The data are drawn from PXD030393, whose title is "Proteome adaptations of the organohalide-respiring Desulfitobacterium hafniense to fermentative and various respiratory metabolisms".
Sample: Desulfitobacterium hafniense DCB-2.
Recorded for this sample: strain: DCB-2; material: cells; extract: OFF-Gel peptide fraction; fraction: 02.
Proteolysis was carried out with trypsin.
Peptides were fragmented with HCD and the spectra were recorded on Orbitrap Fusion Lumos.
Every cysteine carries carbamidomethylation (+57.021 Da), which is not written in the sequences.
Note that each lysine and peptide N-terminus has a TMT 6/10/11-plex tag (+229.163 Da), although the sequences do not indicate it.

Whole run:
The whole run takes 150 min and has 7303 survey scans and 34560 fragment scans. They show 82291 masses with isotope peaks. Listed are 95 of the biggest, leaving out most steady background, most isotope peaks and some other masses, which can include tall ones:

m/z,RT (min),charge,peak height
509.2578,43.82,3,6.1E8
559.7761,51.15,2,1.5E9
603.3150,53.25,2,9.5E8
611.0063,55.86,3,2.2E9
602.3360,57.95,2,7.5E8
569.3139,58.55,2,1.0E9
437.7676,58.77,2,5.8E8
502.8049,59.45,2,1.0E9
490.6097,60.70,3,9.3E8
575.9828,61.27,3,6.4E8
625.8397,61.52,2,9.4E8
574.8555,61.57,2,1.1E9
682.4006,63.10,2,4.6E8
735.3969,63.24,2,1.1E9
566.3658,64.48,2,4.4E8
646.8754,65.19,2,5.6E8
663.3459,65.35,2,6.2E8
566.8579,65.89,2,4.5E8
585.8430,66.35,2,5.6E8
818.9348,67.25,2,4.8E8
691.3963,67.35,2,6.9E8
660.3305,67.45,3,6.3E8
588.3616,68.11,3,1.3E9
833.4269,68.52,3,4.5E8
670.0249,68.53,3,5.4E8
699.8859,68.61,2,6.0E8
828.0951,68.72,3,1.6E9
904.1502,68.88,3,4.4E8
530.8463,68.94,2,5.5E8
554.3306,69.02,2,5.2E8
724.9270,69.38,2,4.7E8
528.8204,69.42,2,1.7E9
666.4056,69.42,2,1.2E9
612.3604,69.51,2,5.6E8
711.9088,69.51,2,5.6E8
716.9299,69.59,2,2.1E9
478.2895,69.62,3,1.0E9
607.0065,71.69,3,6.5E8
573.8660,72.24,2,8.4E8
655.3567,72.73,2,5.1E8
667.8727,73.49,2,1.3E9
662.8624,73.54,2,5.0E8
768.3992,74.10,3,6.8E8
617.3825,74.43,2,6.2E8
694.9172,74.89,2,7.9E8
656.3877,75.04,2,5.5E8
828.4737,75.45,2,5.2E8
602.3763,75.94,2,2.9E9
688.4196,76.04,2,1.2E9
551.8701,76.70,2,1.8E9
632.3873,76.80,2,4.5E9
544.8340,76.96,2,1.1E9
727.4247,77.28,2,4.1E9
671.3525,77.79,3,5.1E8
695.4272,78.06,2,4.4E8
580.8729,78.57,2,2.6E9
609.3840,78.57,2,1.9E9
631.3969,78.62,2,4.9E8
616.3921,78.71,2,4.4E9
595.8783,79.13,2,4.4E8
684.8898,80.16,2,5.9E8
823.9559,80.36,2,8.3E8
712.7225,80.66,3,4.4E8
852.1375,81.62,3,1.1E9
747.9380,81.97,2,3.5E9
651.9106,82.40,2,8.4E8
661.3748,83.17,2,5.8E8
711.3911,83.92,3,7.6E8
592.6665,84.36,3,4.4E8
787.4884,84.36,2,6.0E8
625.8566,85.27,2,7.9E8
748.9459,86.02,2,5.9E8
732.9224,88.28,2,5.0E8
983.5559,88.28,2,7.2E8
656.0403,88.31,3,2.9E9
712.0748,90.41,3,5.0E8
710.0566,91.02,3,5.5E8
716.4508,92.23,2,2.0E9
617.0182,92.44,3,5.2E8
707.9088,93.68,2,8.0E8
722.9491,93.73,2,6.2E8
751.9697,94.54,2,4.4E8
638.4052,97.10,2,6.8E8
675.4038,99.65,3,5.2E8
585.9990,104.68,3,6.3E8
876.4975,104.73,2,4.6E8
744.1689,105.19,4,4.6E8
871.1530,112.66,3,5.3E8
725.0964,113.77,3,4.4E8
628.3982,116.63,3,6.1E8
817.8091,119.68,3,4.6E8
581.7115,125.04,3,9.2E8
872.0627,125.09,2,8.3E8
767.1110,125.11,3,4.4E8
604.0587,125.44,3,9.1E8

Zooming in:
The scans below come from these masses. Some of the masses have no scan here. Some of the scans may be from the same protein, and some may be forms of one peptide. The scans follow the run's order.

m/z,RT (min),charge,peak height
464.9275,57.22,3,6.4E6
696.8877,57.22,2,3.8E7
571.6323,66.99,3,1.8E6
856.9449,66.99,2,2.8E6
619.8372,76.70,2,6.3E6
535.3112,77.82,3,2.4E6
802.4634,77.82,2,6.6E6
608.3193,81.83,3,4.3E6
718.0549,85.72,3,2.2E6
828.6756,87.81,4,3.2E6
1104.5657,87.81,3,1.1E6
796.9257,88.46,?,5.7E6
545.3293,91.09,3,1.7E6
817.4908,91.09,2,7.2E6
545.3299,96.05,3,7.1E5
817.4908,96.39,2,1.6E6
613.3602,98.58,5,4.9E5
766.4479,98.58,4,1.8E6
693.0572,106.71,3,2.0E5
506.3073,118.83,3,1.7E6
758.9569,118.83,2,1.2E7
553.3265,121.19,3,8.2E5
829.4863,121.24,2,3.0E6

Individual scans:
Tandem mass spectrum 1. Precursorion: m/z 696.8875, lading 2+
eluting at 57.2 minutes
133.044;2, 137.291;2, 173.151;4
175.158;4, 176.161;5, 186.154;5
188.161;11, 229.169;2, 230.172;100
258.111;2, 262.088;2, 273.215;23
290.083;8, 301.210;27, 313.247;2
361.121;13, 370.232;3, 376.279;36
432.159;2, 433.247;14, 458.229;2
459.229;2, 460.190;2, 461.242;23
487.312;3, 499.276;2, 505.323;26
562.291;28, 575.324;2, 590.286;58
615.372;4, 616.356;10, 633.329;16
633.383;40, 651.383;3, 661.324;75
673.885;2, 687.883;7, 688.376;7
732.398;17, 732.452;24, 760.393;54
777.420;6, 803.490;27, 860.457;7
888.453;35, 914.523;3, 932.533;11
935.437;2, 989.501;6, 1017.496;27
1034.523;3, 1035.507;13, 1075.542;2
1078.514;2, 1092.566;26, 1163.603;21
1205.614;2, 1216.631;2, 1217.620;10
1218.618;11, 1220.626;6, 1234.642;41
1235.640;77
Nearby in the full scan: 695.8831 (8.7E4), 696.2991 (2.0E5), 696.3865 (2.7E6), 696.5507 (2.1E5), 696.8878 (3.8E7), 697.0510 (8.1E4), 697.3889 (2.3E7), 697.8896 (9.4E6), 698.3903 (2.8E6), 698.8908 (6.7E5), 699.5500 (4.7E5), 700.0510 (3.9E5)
Candidate: ACEAVQEK (0.99)
Peak labels: 133.044: immonium C(cam), 230.172: whole tag, 258.111: internal QE, 262.088: internal CE-28, 273.215: a1, 290.083: internal CE, 301.210: b1, 361.121: internal CEA, 376.279: y1, 433.247: a2, 460.190: internal CEAV, 461.242: b2, 487.312: y2-18, 505.323: y2, 562.291: a3, 590.286: b3, 615.372: y3-18, 616.356: y3-17, 633.329: a4, 633.383: y3, 661.324: b4, 687.883: prec-18^2, 688.376: prec-17^2, 732.398: a5, 732.452: y4, 760.393: b5, 803.490: y5, 860.457: a6, 888.453: b6, 914.523: y6-18, 932.533: y6, 989.501: a7, 1017.496: b7, 1075.542: y7-17, 1092.566: y7

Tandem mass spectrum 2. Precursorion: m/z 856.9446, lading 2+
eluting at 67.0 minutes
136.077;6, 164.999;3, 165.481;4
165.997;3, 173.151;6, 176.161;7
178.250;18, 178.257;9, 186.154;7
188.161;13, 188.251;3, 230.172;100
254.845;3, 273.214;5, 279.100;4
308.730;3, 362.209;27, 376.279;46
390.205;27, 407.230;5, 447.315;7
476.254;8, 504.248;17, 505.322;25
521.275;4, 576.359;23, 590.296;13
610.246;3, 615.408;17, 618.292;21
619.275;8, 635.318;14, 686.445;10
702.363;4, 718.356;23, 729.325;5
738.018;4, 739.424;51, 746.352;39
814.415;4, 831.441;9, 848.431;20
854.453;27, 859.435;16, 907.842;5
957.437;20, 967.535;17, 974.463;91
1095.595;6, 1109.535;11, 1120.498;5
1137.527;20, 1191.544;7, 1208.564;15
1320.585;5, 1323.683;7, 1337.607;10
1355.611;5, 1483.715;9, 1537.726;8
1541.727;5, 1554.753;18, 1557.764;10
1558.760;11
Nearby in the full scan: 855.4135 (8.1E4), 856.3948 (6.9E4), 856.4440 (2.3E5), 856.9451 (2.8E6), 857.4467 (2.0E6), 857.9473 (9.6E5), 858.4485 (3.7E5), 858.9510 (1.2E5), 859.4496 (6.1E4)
Candidate: CNNQLDYAEK (0.99)
Peak labels: 136.077: immonium Y, 230.172: whole tag, 279.100: internal DY, 362.209: a1, 376.279: y1, 390.205: b1, 476.254: a2, 504.248: b2, 505.322: y2, 576.359: y3, 590.296: a3, 618.292: b3, 718.356: a4, 729.325: b4-17, 739.424: y4, 746.352: b4, 831.441: a5, 848.431: prec-17^2, 854.453: y5, 859.435: b5, 957.437: b6-17, 967.535: y6, 974.463: b6, 1095.595: y7, 1109.535: a7, 1120.498: b7-17, 1137.527: b7, 1191.544: b8-17, 1208.564: b8, 1320.585: b9-17, 1323.683: y9, 1337.607: b9

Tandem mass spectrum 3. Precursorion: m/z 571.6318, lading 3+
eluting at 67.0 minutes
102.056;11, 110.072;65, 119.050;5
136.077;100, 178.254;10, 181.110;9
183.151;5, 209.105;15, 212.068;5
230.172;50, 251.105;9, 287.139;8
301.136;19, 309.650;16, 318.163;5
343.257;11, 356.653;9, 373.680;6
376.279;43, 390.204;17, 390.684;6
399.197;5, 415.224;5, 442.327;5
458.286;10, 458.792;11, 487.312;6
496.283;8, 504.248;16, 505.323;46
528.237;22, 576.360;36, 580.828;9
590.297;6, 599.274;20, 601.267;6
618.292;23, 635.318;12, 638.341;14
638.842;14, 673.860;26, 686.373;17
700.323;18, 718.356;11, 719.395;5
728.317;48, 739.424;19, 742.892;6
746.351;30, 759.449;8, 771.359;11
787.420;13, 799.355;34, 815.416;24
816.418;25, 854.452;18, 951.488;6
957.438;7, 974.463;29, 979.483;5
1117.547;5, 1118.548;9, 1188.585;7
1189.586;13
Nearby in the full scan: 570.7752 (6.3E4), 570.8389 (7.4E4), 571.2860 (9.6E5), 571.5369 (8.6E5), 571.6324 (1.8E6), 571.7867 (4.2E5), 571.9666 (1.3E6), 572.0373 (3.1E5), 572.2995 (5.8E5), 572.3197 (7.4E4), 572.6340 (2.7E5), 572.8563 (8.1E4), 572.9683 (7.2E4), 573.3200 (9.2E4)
Same neutral mass as scan 2, at another charge and at about the same time. Shared peaks include scan 2's b3, b4, b6, y1, y2, y3, y4 and y5.
Candidate: CNNQLDYAEK (0.99)
Peak labels: 102.056: immonium E, 136.077: immonium Y, 230.172: whole tag, 376.279: y1, 390.204: b1, 487.312: y2-18, 504.248: b2, 505.323: y2, 576.360: y3, 590.297: a3, 601.267: b3-17, 618.292: b3, 718.356: a4, 739.424: y4, 746.351: b4, 854.452: y5, 957.438: b6-17, 974.463: b6

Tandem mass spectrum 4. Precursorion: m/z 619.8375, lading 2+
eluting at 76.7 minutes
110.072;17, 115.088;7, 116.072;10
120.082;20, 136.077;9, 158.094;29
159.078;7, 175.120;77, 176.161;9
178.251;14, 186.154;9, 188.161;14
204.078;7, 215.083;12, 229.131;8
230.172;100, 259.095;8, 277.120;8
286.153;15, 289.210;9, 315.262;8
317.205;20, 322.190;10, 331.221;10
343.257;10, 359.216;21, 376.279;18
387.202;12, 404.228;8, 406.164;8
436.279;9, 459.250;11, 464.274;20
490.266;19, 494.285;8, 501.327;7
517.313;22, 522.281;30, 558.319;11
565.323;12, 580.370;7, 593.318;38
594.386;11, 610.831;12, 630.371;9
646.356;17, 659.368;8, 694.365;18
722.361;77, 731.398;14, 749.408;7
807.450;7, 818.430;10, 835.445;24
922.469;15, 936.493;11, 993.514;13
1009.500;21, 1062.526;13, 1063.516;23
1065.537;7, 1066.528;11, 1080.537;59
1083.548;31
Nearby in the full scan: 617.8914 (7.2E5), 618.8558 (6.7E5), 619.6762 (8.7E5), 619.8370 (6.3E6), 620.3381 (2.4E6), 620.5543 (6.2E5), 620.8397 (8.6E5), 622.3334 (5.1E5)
Candidate: SFEELTGAR (0.99)
Peak labels: 120.082: immonium F, 158.094: y1-17, 159.078: internal TG, 175.120: y1, 229.131: y2-17, 230.172: whole tag, 259.095: internal EE, 277.120: internal FE, 286.153: y3-17, 289.210: a1, 317.205: b1, 387.202: y4-17, 404.228: y4, 406.164: internal FEE, 436.279: a2, 464.274: b2, 517.313: y5, 565.323: a3, 593.318: b3, 610.831: prec-18^2, 646.356: y6, 694.365: a4, 722.361: b4, 807.450: a5, 835.445: b5, 922.469: y8, 936.493: b6, 993.514: b7

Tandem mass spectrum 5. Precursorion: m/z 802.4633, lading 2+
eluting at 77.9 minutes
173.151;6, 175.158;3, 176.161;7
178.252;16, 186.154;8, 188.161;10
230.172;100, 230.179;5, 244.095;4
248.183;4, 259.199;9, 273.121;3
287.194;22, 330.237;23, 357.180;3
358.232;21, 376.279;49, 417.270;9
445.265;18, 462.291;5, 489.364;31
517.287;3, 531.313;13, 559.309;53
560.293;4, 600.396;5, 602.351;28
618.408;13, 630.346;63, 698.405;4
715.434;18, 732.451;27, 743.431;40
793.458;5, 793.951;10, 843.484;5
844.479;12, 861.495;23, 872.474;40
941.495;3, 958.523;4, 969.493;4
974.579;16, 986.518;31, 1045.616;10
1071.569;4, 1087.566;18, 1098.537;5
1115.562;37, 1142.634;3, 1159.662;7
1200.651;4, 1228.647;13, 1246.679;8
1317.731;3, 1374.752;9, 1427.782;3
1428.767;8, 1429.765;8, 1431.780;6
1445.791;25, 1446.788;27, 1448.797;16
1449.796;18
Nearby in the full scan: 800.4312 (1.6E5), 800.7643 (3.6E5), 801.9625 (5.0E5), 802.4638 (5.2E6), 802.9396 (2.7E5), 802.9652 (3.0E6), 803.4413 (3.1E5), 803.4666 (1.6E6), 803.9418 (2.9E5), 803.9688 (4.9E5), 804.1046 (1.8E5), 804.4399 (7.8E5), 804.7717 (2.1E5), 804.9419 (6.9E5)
Candidate: GASNALENELK (0.99)
Peak labels: 230.172: whole tag, 244.095: internal EN, 259.199: a1, 273.121: internal ASN, 287.194: b1, 330.237: a2, 357.180: internal LEN, 358.232: b2, 376.279: y1, 417.270: a3, 445.265: b3, 489.364: y2, 531.313: a4, 559.309: b4, 600.396: y3-18, 602.351: a5, 618.408: y3, 630.346: b5, 715.434: a6, 732.451: y4, 743.431: b6, 793.458: prec-18^2, 793.951: prec-17^2, 843.484: y5-18, 844.479: a7, 861.495: y5, 872.474: b7, 958.523: a8, 969.493: b8-17, 974.579: y6, 986.518: b8, 1045.616: y7, 1087.566: a9, 1098.537: b9-17, 1115.562: b9, 1142.634: y8-17, 1159.662: y8, 1200.651: a10, 1228.647: b10, 1317.731: y10

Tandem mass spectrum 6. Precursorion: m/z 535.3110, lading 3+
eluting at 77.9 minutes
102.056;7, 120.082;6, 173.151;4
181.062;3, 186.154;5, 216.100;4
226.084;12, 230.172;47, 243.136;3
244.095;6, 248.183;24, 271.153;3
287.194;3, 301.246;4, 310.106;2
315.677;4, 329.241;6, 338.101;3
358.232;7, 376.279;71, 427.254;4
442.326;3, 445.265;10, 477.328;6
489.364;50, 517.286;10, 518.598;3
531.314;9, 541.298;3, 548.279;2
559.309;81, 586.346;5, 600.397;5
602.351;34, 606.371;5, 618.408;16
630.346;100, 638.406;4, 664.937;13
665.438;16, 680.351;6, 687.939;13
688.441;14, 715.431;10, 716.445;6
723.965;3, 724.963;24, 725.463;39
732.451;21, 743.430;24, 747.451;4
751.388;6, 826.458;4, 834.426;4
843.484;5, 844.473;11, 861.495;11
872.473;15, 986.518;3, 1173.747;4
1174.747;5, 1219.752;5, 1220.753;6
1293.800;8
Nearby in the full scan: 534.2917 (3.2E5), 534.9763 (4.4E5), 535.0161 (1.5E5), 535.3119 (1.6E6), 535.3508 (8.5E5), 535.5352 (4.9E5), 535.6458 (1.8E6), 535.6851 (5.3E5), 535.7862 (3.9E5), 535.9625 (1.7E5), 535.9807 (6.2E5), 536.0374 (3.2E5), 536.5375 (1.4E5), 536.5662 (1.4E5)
Same neutral mass as scan 5, in a different charge state and at about the same time. Shared peaks include that scan's b6, b7, b8, y1, y2, y3, y4 and y5.
Candidate: GASNALENELK (0.99)
Peak labels: 102.056: immonium E, 216.100: internal EN-28, 226.084: internal EN-18, 230.172: whole tag, 243.136: internal LE, 244.095: internal EN, 287.194: b1, 358.232: b2, 376.279: y1, 427.254: b3-18, 445.265: b3, 489.364: y2, 531.314: a4, 541.298: b4-18, 559.309: b4, 600.397: y3-18, 602.351: a5, 618.408: y3, 630.346: b5, 715.431: y4-17, 732.451: y4, 743.430: b6, 843.484: y5-18, 844.473: y5-17, 861.495: y5, 872.473: b7, 986.518: b8

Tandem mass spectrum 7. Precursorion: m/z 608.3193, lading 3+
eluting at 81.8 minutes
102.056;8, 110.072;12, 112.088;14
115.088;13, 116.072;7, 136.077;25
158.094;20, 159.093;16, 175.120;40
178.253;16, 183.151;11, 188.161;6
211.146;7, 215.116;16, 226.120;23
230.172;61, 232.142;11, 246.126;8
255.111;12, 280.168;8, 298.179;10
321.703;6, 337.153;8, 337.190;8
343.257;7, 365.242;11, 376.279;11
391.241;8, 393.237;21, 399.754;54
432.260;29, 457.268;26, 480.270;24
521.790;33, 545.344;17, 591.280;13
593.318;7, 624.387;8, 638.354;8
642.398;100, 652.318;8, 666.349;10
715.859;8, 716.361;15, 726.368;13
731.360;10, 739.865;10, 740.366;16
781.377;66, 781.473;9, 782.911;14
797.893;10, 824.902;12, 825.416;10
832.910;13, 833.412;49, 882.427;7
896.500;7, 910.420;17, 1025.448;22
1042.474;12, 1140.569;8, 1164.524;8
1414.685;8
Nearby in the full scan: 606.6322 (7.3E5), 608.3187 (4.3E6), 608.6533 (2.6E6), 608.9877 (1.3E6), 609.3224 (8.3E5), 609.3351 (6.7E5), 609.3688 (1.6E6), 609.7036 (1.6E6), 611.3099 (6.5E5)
Candidate: YSWDEDRPLSIGR (0.99)
Peak labels: 102.056: immonium E, 112.088: immonium R-17, 136.077: immonium Y, 158.094: y1-17, 159.093: immonium W, 175.120: y1, 183.151: internal PL-28, 211.146: internal PL, 215.116: y2-17, 230.172: whole tag, 232.142: y2, 280.168: internal PLS-18, 298.179: internal PLS, 321.703: y6^2, 365.242: a1, 391.241: y7-17^2, 393.237: b1, 399.754: y7^2, 432.260: y4, 457.268: y8^2, 480.270: b2, 521.790: y9^2, 545.344: y5, 591.280: b7^2, 624.387: y6-18, 638.354: a3, 642.398: y6, 666.349: b3, 715.859: y12^2, 739.865: b10^2, 740.366: b10^2+i, 781.377: b4, 781.473: y7-17, 882.427: a5, 896.500: y8-17, 910.420: b5, 1025.448: b6, 1140.569: y10-17, 1164.524: b7-17

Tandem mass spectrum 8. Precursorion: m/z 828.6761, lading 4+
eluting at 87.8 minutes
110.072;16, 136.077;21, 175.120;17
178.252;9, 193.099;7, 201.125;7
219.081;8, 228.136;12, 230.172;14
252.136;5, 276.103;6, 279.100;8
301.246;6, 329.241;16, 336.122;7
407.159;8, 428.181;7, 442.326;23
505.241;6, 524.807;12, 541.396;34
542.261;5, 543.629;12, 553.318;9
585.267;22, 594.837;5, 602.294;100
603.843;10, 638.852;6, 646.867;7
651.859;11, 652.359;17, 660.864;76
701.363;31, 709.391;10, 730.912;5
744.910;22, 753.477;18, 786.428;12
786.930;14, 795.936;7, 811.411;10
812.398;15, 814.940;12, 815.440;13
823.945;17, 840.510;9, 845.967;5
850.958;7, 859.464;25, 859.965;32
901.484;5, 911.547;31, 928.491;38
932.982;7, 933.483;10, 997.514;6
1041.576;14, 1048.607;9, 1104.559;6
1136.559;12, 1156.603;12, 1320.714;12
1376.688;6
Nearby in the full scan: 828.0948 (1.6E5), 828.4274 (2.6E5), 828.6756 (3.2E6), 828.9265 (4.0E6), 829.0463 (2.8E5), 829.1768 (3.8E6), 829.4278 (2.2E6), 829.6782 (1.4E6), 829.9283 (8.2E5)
Candidate: VIVPDSAHGTNPATGAM(+15.99)AGYDIVQVPSNER (0.99)
Peak labels: 110.072: immonium H, 136.077: immonium Y, 175.120: y1, 219.081: internal AM(+15.99), 228.136: internal VQ, 230.172: whole tag, 276.103: internal GAM(+15.99), 279.100: internal YD, 301.246: a1, 329.241: b1, 336.122: internal GYD, 407.159: internal AGYD, 428.181: internal PSNE, 442.326: b2, 505.241: y4, 524.807: b8^2, 541.396: b3, 553.318: b9^2, 585.267: y5-17, 594.837: b10-18^2, 602.294: y5, 603.843: b10^2, 651.859: b11-18^2, 660.864: b11^2, 701.363: y6, 709.391: b12^2, 744.910: b13^2, 753.477: b5, 786.428: b14-18^2, 786.930: b14-18^2+i, 811.411: y7-18, 812.398: y7-17, 814.940: b15-18^2, 815.440: b15-18^2+i, 823.945: b15^2, 840.510: b6, 850.958: b16-17^2, 859.464: b16^2, 859.965: b16^2+i, 911.547: b7, 928.491: y8, 932.982: b17^2, 933.483: b17^2+i, 1041.576: y9, 1048.607: b8, 1104.559: prec^3, 1156.603: y10, 1320.714: b11, 1376.688: y12

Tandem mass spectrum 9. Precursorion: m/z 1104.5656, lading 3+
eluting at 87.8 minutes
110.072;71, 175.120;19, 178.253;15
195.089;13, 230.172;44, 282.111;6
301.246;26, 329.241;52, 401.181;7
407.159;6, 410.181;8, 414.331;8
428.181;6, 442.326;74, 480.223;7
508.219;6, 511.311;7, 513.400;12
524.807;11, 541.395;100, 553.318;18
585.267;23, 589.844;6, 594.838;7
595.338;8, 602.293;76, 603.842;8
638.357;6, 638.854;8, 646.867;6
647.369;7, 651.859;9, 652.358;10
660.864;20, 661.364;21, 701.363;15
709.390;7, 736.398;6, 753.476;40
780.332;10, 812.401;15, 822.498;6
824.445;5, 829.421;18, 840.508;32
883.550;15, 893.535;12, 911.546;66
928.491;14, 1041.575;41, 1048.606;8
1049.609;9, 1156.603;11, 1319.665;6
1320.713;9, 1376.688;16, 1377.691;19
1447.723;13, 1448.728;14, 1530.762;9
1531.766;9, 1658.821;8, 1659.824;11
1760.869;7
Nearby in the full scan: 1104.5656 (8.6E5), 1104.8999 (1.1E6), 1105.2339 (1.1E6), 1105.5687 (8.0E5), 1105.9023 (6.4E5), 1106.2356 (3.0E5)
The same neutral mass as scan 8, in a different charge state and at about the same time. Recurring here: scan 8's b12^2, y1, y5, y6, y8, y9, y10 and y12.
Candidate: VIVPDSAHGTNPATGAM(+15.99)AGYDIVQVPSNER (0.99)
Peak labels: 110.072: immonium H, 175.120: y1, 195.089: internal HG, 230.172: whole tag, 301.246: a1, 329.241: b1, 401.181: y3-17, 407.159: internal AGYD, 410.181: internal HGTN, 414.331: a2, 428.181: internal PSNE, 442.326: b2, 508.219: internal PDSAH, 513.400: a3, 524.807: b8^2, 541.395: b3, 553.318: b9^2, 585.267: y5-17, 594.838: b10-18^2, 595.338: b10-18^2+i, 602.293: y5, 603.842: b10^2, 651.859: b11-18^2, 652.358: b11-18^2+i, 660.864: b11^2, 661.364: b11^2+i, 701.363: y6, 709.390: b12^2, 736.398: b13-17^2, 753.476: b5, 812.401: y7-17, 822.498: b6-18, 829.421: y7, 840.508: b6, 883.550: a7, 893.535: b7-18, 911.546: b7, 928.491: y8, 1041.575: y9, 1048.606: b8, 1049.609: b8+i, 1156.603: y10, 1319.665: y11, 1320.713: b11, 1376.688: y12, 1377.691: y12+i, 1447.723: y13, 1448.728: y13+i, 1530.762: y14-64, 1531.766: y14-64+i, 1658.821: y16-64, 1659.824: y16-64+i

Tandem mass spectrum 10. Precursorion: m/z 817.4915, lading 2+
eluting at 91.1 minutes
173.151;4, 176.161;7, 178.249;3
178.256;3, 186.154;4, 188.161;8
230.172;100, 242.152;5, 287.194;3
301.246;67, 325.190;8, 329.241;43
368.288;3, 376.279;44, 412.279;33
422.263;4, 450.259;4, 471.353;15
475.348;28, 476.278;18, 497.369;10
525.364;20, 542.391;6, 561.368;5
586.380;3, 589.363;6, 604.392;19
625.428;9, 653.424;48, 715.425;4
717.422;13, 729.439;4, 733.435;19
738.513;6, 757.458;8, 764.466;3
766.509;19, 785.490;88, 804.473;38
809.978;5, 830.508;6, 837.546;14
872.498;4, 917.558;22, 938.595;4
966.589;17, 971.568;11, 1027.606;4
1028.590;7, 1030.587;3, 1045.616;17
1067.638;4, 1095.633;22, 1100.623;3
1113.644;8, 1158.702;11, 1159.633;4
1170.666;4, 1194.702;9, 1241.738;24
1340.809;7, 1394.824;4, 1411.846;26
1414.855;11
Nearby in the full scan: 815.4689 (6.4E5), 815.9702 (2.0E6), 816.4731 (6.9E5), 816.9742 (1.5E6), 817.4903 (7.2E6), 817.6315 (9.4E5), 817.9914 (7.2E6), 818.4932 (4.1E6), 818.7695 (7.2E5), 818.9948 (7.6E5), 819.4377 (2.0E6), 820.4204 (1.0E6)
Candidate: VM(+15.99)IQIAEEVK (0.99)
Peak labels: 230.172: whole tag, 301.246: a1, 329.241: b1, 376.279: y1, 412.279: b2-64, 475.348: y2, 476.278: b2, 525.364: b3-64, 561.368: a3, 586.380: y3-18, 589.363: b3, 604.392: y3, 653.424: b4-64, 715.425: y4-18, 717.422: b4, 733.435: y4, 766.509: b5-64, 785.490: prec-64^2, 804.473: y5, 830.508: b5, 837.546: b6-64, 917.558: y6, 966.589: b7-64, 1027.606: y7-18, 1028.590: y7-17, 1030.587: b7, 1045.616: y7, 1095.633: b8-64, 1158.702: y8, 1159.633: b8, 1194.702: b9-64, 1241.738: y9-64

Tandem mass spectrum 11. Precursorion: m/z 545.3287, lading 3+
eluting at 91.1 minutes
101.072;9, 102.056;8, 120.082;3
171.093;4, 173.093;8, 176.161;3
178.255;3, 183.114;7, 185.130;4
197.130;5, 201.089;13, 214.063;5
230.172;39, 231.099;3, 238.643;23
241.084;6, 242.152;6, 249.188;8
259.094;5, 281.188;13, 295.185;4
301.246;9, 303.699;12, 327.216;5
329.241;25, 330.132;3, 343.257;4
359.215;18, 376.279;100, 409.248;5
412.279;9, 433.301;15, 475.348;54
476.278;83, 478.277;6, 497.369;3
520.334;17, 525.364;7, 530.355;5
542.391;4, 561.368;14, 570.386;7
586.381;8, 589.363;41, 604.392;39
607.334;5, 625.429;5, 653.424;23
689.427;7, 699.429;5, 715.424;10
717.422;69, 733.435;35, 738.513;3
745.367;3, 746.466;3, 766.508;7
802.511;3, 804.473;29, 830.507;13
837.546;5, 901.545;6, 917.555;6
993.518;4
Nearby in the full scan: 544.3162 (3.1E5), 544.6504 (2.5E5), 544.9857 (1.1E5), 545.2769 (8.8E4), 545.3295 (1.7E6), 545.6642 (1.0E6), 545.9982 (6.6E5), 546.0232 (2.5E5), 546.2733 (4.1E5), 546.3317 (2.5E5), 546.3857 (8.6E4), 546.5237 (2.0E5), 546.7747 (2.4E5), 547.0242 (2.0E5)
The same neutral mass as scan 10, at another charge and at about the same time. Shared peaks include scan 10's b4, b5, y1, y2, y3, y4, y5 and y6.
Candidate: VM(+15.99)IQIAEEVK (0.99)
Peak labels: 101.072: immonium Q, 102.056: immonium E, 173.093: internal AE-28, 185.130: internal IA, 201.089: internal AE, 230.172: whole tag, 231.099: internal EE-28, 241.084: internal EE-18, 242.152: internal IQ, 259.094: internal EE, 301.246: a1, 329.241: b1, 330.132: internal AEE, 376.279: y1, 412.279: b2-64, 475.348: y2, 476.278: b2, 525.364: b3-64, 561.368: a3, 586.381: y3-18, 589.363: b3, 604.392: y3, 653.424: b4-64, 689.427: a4, 715.424: y4-18, 717.422: b4, 733.435: y4, 766.508: b5-64, 802.511: a5, 804.473: y5, 830.507: b5, 837.546: b6-64, 901.545: b6, 917.555: y6

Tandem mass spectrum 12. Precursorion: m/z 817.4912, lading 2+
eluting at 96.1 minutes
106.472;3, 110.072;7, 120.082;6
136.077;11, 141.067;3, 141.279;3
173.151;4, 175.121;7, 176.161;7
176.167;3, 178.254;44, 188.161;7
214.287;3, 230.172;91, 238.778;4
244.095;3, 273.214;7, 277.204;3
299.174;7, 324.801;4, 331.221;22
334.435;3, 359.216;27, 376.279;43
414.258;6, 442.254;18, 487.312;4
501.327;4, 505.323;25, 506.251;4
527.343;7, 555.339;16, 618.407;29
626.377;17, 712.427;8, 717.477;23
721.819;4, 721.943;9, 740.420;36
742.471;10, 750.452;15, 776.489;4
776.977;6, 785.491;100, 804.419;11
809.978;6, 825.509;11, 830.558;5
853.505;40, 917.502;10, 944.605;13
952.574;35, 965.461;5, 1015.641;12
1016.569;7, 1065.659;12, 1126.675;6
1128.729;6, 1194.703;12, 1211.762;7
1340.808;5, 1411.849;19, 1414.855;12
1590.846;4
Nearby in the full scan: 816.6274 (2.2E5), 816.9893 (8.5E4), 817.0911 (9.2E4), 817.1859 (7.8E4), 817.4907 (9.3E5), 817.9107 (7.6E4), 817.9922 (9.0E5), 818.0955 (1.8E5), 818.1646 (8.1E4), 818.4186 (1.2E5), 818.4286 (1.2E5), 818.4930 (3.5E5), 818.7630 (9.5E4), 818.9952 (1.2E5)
Candidate: EM(+15.99)LANLVIEK (0.99)
Peak labels: 230.172: whole tag, 299.174: internal LAN, 331.221: a1, 359.216: b1, 376.279: y1, 442.254: b2-64, 487.312: y2-18, 505.323: y2, 506.251: b2, 555.339: b3-64, 618.407: y3, 626.377: b4-64, 717.477: y4, 740.420: b5-64, 785.491: prec-64^2, 804.419: b5, 830.558: y5, 853.505: b6-64, 917.502: b6, 944.605: y6, 952.574: b7-64, 1015.641: y7, 1016.569: b7, 1065.659: b8-64, 1128.729: y8, 1194.703: b9-64, 1211.762: y9-64

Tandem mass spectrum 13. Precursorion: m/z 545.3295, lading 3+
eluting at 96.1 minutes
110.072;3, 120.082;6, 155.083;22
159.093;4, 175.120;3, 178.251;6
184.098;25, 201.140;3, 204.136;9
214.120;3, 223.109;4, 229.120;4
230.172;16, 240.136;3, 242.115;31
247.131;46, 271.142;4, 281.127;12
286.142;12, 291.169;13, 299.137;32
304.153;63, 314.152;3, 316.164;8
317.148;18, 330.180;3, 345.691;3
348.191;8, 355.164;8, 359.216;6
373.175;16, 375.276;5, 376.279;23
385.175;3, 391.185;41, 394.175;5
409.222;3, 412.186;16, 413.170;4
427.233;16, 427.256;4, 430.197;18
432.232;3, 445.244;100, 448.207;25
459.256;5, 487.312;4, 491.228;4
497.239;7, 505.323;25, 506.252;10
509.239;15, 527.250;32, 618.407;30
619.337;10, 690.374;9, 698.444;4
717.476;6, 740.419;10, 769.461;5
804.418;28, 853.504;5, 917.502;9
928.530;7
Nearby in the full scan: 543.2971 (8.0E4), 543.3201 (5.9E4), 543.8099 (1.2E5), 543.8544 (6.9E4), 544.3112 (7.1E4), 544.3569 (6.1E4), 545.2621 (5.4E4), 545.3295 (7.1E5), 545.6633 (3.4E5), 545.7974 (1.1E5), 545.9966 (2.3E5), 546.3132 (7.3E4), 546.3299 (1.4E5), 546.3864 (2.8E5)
Same neutral mass as scan 12, in a different charge state and at about the same time. The peaks in common include that scan's b1, b2, b5, b6, y1, y2, y3 and y4.
Candidate: EM(+15.99)LANLVIEK (0.99)
Peak labels: 230.172: whole tag, 359.216: b1, 376.279: y1, 487.312: y2-18, 505.323: y2, 506.252: b2, 618.407: y3, 619.337: b3, 690.374: b4, 717.476: y4, 740.419: b5-64, 804.418: b5, 853.504: b6-64, 917.502: b6

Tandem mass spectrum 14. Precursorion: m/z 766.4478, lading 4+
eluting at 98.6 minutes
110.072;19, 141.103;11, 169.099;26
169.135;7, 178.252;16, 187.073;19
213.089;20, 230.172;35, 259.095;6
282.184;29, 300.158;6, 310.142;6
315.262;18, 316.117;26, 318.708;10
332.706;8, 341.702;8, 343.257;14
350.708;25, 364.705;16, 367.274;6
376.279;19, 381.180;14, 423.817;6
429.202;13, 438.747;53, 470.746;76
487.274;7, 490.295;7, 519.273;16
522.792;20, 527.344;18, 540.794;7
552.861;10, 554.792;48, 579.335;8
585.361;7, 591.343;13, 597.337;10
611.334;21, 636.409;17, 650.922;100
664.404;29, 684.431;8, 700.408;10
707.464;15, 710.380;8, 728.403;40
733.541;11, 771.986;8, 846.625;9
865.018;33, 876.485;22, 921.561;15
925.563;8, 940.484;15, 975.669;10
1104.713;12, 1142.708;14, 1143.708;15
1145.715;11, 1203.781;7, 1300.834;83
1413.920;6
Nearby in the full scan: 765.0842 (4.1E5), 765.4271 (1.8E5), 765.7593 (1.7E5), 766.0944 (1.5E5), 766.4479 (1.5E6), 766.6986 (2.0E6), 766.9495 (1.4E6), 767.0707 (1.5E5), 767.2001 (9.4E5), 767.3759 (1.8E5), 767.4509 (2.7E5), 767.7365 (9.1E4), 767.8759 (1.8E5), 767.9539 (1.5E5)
Candidate: IM(+15.99)THPDPALIGEEIPVEELKK (0.99)
Peak labels: 110.072: immonium H, 141.103: internal PA-28, 169.099: internal PA, 187.073: internal GE, 213.089: internal PD, 230.172: whole tag, 259.095: internal EE, 282.184: internal PAL, 300.158: internal IGE, 310.142: internal PDP, 315.262: a1, 316.117: internal GEE, 343.257: b1, 364.705: b4^2, 367.274: y2^2, 376.279: y1, 381.180: internal PDPA, 423.817: y3^2, 429.202: internal IGEE, 470.746: b6^2, 490.295: b2, 519.273: b7^2, 527.344: b3-64, 552.861: y5^2, 554.792: b8^2, 591.343: b3, 611.334: b9^2, 650.922: y7^2, 664.404: b4-64, 700.408: a4, 707.464: y8^2, 728.403: b4, 733.541: y2, 771.986: y9^2, 846.625: y3, 865.018: y11^2, 876.485: b6-64, 921.561: y12^2, 925.563: internal PVEELK, 940.484: b6, 975.669: y4, 1104.713: y5, 1203.781: y6, 1300.834: y7, 1413.920: y8

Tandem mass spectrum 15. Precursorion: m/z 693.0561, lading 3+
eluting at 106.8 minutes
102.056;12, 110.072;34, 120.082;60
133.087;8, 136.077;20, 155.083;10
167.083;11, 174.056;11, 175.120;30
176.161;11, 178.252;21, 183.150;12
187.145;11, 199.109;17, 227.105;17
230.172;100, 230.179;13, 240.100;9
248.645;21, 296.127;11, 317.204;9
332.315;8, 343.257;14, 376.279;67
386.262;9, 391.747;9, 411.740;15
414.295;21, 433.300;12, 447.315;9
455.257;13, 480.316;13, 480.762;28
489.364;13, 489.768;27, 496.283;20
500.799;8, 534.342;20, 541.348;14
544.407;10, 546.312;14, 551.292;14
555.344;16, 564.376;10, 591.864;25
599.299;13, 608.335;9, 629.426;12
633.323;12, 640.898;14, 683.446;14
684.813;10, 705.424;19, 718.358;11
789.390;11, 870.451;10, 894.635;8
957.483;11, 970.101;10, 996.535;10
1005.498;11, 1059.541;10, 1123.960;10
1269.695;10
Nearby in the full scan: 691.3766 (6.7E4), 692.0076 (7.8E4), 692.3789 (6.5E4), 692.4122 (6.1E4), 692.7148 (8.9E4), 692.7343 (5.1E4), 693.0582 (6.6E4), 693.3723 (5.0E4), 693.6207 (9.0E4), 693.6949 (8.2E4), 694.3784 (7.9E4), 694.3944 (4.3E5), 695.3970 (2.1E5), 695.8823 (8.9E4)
Candidate: none found

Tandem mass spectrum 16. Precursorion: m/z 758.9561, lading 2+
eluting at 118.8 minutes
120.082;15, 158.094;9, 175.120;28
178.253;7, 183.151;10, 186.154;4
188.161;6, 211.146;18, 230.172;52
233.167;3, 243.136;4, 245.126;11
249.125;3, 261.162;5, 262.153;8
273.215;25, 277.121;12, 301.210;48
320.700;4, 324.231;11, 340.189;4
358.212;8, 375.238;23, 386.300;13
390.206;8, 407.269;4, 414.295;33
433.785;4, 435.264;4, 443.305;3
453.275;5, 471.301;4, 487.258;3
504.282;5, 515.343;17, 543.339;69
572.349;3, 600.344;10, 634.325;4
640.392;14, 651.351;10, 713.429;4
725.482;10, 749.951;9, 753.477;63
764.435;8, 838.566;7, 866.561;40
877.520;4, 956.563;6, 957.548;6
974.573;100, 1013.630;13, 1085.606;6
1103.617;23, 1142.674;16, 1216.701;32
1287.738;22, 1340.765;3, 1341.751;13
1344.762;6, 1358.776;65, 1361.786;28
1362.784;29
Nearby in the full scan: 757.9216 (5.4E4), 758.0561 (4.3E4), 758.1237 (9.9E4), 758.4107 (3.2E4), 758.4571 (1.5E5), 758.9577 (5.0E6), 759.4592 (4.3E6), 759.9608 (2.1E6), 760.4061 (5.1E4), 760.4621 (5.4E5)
Candidate: ALEPLIFELSR (0.99)
Peak labels: 120.082: immonium F, 158.094: y1-17, 175.120: y1, 183.151: internal PL-28, 211.146: internal PL, 230.172: whole tag, 233.167: internal IF-28, 243.136: internal LE, 245.126: y2-17, 249.125: internal FE-28, 261.162: internal IF, 262.153: y2, 273.215: a1, 277.121: internal FE, 301.210: b1, 324.231: internal PLI, 340.189: internal LEP, 358.212: y3-17, 375.238: y3, 386.300: a2, 390.206: internal IFE, 414.295: b2, 453.275: internal LEPL, 471.301: internal PLIF, 487.258: y4-17, 504.282: y4, 515.343: a3, 543.339: b3, 600.344: y10-17^2, 634.325: y5-17, 640.392: b4, 651.351: y5, 713.429: internal PLIFEL, 725.482: a5, 749.951: prec-18^2, 753.477: b5, 764.435: y6, 838.566: a6, 866.561: b6, 877.520: y7, 956.563: y8-18, 957.548: y8-17, 974.573: y8, 1013.630: b7, 1085.606: y9-18, 1103.617: y9, 1142.674: b8, 1216.701: y10

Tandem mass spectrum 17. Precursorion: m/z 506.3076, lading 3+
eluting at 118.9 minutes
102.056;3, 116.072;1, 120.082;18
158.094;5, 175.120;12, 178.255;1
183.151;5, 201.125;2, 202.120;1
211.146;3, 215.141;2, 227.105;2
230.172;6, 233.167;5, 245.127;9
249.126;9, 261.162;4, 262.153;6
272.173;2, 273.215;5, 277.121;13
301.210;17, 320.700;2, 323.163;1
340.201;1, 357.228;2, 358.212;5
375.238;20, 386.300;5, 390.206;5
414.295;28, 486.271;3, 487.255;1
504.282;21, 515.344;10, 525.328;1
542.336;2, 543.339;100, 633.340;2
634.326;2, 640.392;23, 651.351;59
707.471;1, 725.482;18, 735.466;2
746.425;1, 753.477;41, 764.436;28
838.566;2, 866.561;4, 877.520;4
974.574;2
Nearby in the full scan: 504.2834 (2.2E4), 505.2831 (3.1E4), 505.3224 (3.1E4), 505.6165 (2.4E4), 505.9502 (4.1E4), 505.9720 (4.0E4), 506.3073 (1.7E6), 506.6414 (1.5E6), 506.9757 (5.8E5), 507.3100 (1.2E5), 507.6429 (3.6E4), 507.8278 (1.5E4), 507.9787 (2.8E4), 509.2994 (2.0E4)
The same neutral mass as scan 16, in a different charge state and at about the same time. The peaks in common include that scan's y1, y2, y3, y4, y5, y6, y7 and y8.
Candidate: ALEPLIFELSR (0.99)
Peak labels: 102.056: immonium E, 120.082: immonium F, 158.094: y1-17, 175.120: y1, 183.151: internal PL-28, 201.125: internal LS, 211.146: internal PL, 227.105: internal EP, 230.172: whole tag, 233.167: internal IF-28, 245.127: y2-17, 249.126: internal FE-28, 261.162: internal IF, 262.153: y2, 273.215: a1, 277.121: internal FE, 301.210: b1, 357.228: y3-18, 358.212: y3-17, 375.238: y3, 386.300: a2, 390.206: internal IFE, 414.295: b2, 486.271: y4-18, 487.255: y4-17, 504.282: y4, 515.344: a3, 525.328: b3-18, 543.339: b3, 633.340: y5-18, 634.326: y5-17, 640.392: b4, 651.351: y5, 725.482: a5, 735.466: b5-18, 746.425: y6-18, 753.477: b5, 764.436: y6, 838.566: a6, 866.561: b6, 877.520: y7, 974.574: y8

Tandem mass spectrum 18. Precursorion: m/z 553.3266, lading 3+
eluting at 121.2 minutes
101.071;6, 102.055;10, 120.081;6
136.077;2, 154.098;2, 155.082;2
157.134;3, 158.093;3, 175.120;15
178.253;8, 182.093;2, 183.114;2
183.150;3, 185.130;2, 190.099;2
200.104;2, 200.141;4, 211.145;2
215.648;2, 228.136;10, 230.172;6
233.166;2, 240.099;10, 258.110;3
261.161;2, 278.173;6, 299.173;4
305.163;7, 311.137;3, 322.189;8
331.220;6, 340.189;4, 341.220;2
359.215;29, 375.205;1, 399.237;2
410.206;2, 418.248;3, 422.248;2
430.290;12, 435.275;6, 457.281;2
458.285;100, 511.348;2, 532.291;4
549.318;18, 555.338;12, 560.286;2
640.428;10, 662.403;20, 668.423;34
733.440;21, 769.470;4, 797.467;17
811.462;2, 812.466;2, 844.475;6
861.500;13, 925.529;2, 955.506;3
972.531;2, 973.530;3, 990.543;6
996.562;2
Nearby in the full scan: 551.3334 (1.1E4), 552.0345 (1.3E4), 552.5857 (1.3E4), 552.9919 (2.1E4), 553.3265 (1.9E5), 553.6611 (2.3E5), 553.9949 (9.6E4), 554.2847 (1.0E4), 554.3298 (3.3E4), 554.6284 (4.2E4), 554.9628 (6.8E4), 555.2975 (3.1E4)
Candidate: EVPLEQALNLFR (0.99)
Peak labels: 101.071: immonium Q, 102.055: immonium E, 120.081: immonium F, 157.134: internal AL-28, 158.093: y1-17, 175.120: y1, 183.150: internal PL-28, 185.130: internal AL, 200.104: internal QA, 200.141: internal LN-28, 211.145: internal PL, 228.136: internal LN, 230.172: whole tag, 233.166: internal LF-28, 240.099: internal EQ-18, 258.110: internal EQ, 261.161: internal LF, 299.173: internal ALN, 305.163: y2-17, 322.189: y2, 331.220: a1, 340.189: internal PLE, 341.220: internal LNL, 359.215: b1, 375.205: internal NLF, 418.248: y3-17, 430.290: a2, 435.275: y3, 458.285: b2, 532.291: y4-17, 549.318: y4, 555.338: b3, 640.428: a4, 662.403: y5, 668.423: b4, 733.440: y6, 769.470: a5, 797.467: b5, 844.475: y7-17, 861.500: y7, 925.529: b6, 972.531: y8-18, 990.543: y8, 996.562: b7

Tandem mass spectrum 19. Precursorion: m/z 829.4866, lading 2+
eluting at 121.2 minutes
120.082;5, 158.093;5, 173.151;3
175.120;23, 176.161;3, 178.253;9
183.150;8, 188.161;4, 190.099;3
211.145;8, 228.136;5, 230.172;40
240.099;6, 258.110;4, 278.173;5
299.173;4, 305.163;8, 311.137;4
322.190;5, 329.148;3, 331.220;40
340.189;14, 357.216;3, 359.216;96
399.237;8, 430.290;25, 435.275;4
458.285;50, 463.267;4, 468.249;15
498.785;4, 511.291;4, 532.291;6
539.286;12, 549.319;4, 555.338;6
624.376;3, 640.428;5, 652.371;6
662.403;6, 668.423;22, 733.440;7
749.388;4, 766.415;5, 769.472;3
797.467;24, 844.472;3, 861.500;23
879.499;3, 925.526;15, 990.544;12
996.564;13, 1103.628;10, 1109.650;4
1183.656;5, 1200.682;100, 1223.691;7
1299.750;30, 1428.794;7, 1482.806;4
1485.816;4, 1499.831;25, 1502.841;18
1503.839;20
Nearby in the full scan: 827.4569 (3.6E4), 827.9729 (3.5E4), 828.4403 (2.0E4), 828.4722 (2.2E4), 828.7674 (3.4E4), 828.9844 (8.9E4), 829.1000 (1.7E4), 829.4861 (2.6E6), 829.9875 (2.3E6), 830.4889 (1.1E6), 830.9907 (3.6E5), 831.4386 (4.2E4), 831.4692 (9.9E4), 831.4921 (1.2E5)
Same neutral mass as scan 18, in a different charge state and at about the same time. Recurring here: scan 18's y1, y2, y3, y4, y5, y6, y7 and y8.
Candidate: EVPLEQALNLFR (0.99)
Peak labels: 120.082: immonium F, 158.093: y1-17, 175.120: y1, 183.150: internal PL-28, 211.145: internal PL, 228.136: internal LN, 230.172: whole tag, 240.099: internal EQ-18, 258.110: internal EQ, 299.173: internal ALN, 305.163: y2-17, 311.137: internal EQA-18, 322.190: y2, 329.148: internal EQA, 331.220: a1, 340.189: internal PLE, 359.216: b1, 430.290: a2, 435.275: y3, 458.285: b2, 468.249: internal PLEQ, 532.291: y4-17, 539.286: internal PLEQA, 549.319: y4, 555.338: b3, 640.428: a4, 652.371: internal PLEQAL, 662.403: y5, 668.423: b4, 733.440: y6, 769.472: a5, 797.467: b5, 844.472: y7-17, 861.500: y7, 925.526: b6, 990.544: y8, 996.564: b7, 1103.628: y9, 1109.650: b8, 1183.656: y10-17, 1200.682: y10, 1223.691: b9, 1299.750: y11

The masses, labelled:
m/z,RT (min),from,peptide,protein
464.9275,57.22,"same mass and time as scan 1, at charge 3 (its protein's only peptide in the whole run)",ACEAVQEK,Formylmethanofuran dehydrogenase subunit E region (B8G1P0) (rests on one peptide)
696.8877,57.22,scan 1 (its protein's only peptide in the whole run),ACEAVQEK,Formylmethanofuran dehydrogenase subunit E region (B8G1P0) (rests on one peptide)
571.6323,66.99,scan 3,CNNQLDYAEK,xseB
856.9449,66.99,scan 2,CNNQLDYAEK,xseB
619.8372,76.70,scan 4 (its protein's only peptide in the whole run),SFEELTGAR,AMP-dependent synthetase and ligase (B8FQ12) (rests on one peptide)
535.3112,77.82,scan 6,GASNALENELK,Methyl-accepting chemotaxis sensory transducer with Cache sensor (B8G266)
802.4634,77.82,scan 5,GASNALENELK,Methyl-accepting chemotaxis sensory transducer with Cache sensor (B8G266)
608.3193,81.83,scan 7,YSWDEDRPLSIGR,gcvPB
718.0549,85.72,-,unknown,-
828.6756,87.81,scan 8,VIVPDSAHGTNPATGAM(+15.99)AGYDIVQVPSNER,gcvPB
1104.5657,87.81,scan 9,VIVPDSAHGTNPATGAM(+15.99)AGYDIVQVPSNER,gcvPB
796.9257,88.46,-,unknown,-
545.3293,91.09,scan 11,VM(+15.99)IQIAEEVK,gcvPB
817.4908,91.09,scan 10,VM(+15.99)IQIAEEVK,gcvPB
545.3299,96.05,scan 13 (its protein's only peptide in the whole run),EM(+15.99)LANLVIEK,Uncharacterized protein (B8FRQ3) (rests on one peptide)
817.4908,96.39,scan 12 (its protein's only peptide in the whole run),EM(+15.99)LANLVIEK,Uncharacterized protein (B8FRQ3) (rests on one peptide)
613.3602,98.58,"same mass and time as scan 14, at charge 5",IM(+15.99)THPDPALIGEEIPVEELKK,Methyl-accepting chemotaxis sensory transducer with Cache sensor (B8G266)
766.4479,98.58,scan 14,IM(+15.99)THPDPALIGEEIPVEELKK,Methyl-accepting chemotaxis sensory transducer with Cache sensor (B8G266)
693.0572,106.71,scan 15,unknown,-
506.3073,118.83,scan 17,ALEPLIFELSR,gcvPB
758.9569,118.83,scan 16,ALEPLIFELSR,gcvPB
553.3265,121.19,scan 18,EVPLEQALNLFR,xseB
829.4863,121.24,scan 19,EVPLEQALNLFR,xseB

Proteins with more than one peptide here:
- Scans 2, 3, 18 and 19: 2 peptides of Exodeoxyribonuclease 7 small subunit (xseB, Q24V01). These scans cover residues 25-36 and 45-54 of its 78 residues.
- Scans 5, 6 and 14: 2 peptides of Methyl-accepting chemotaxis sensory transducer with Cache sensor (Dhaf_1328, B8G266). These scans cover residues 31-41 and 209-229 of its 658 residues.
- Scans 7, 8, 9, 10, 11, 16 and 17: 4 peptides of Probable glycine dehydrogenase (decarboxylating) subunit 2 (gcvPB, B8FT30). These scans cover residues 3-13, 165-194, 311-323 and 443-452 of its 487 residues.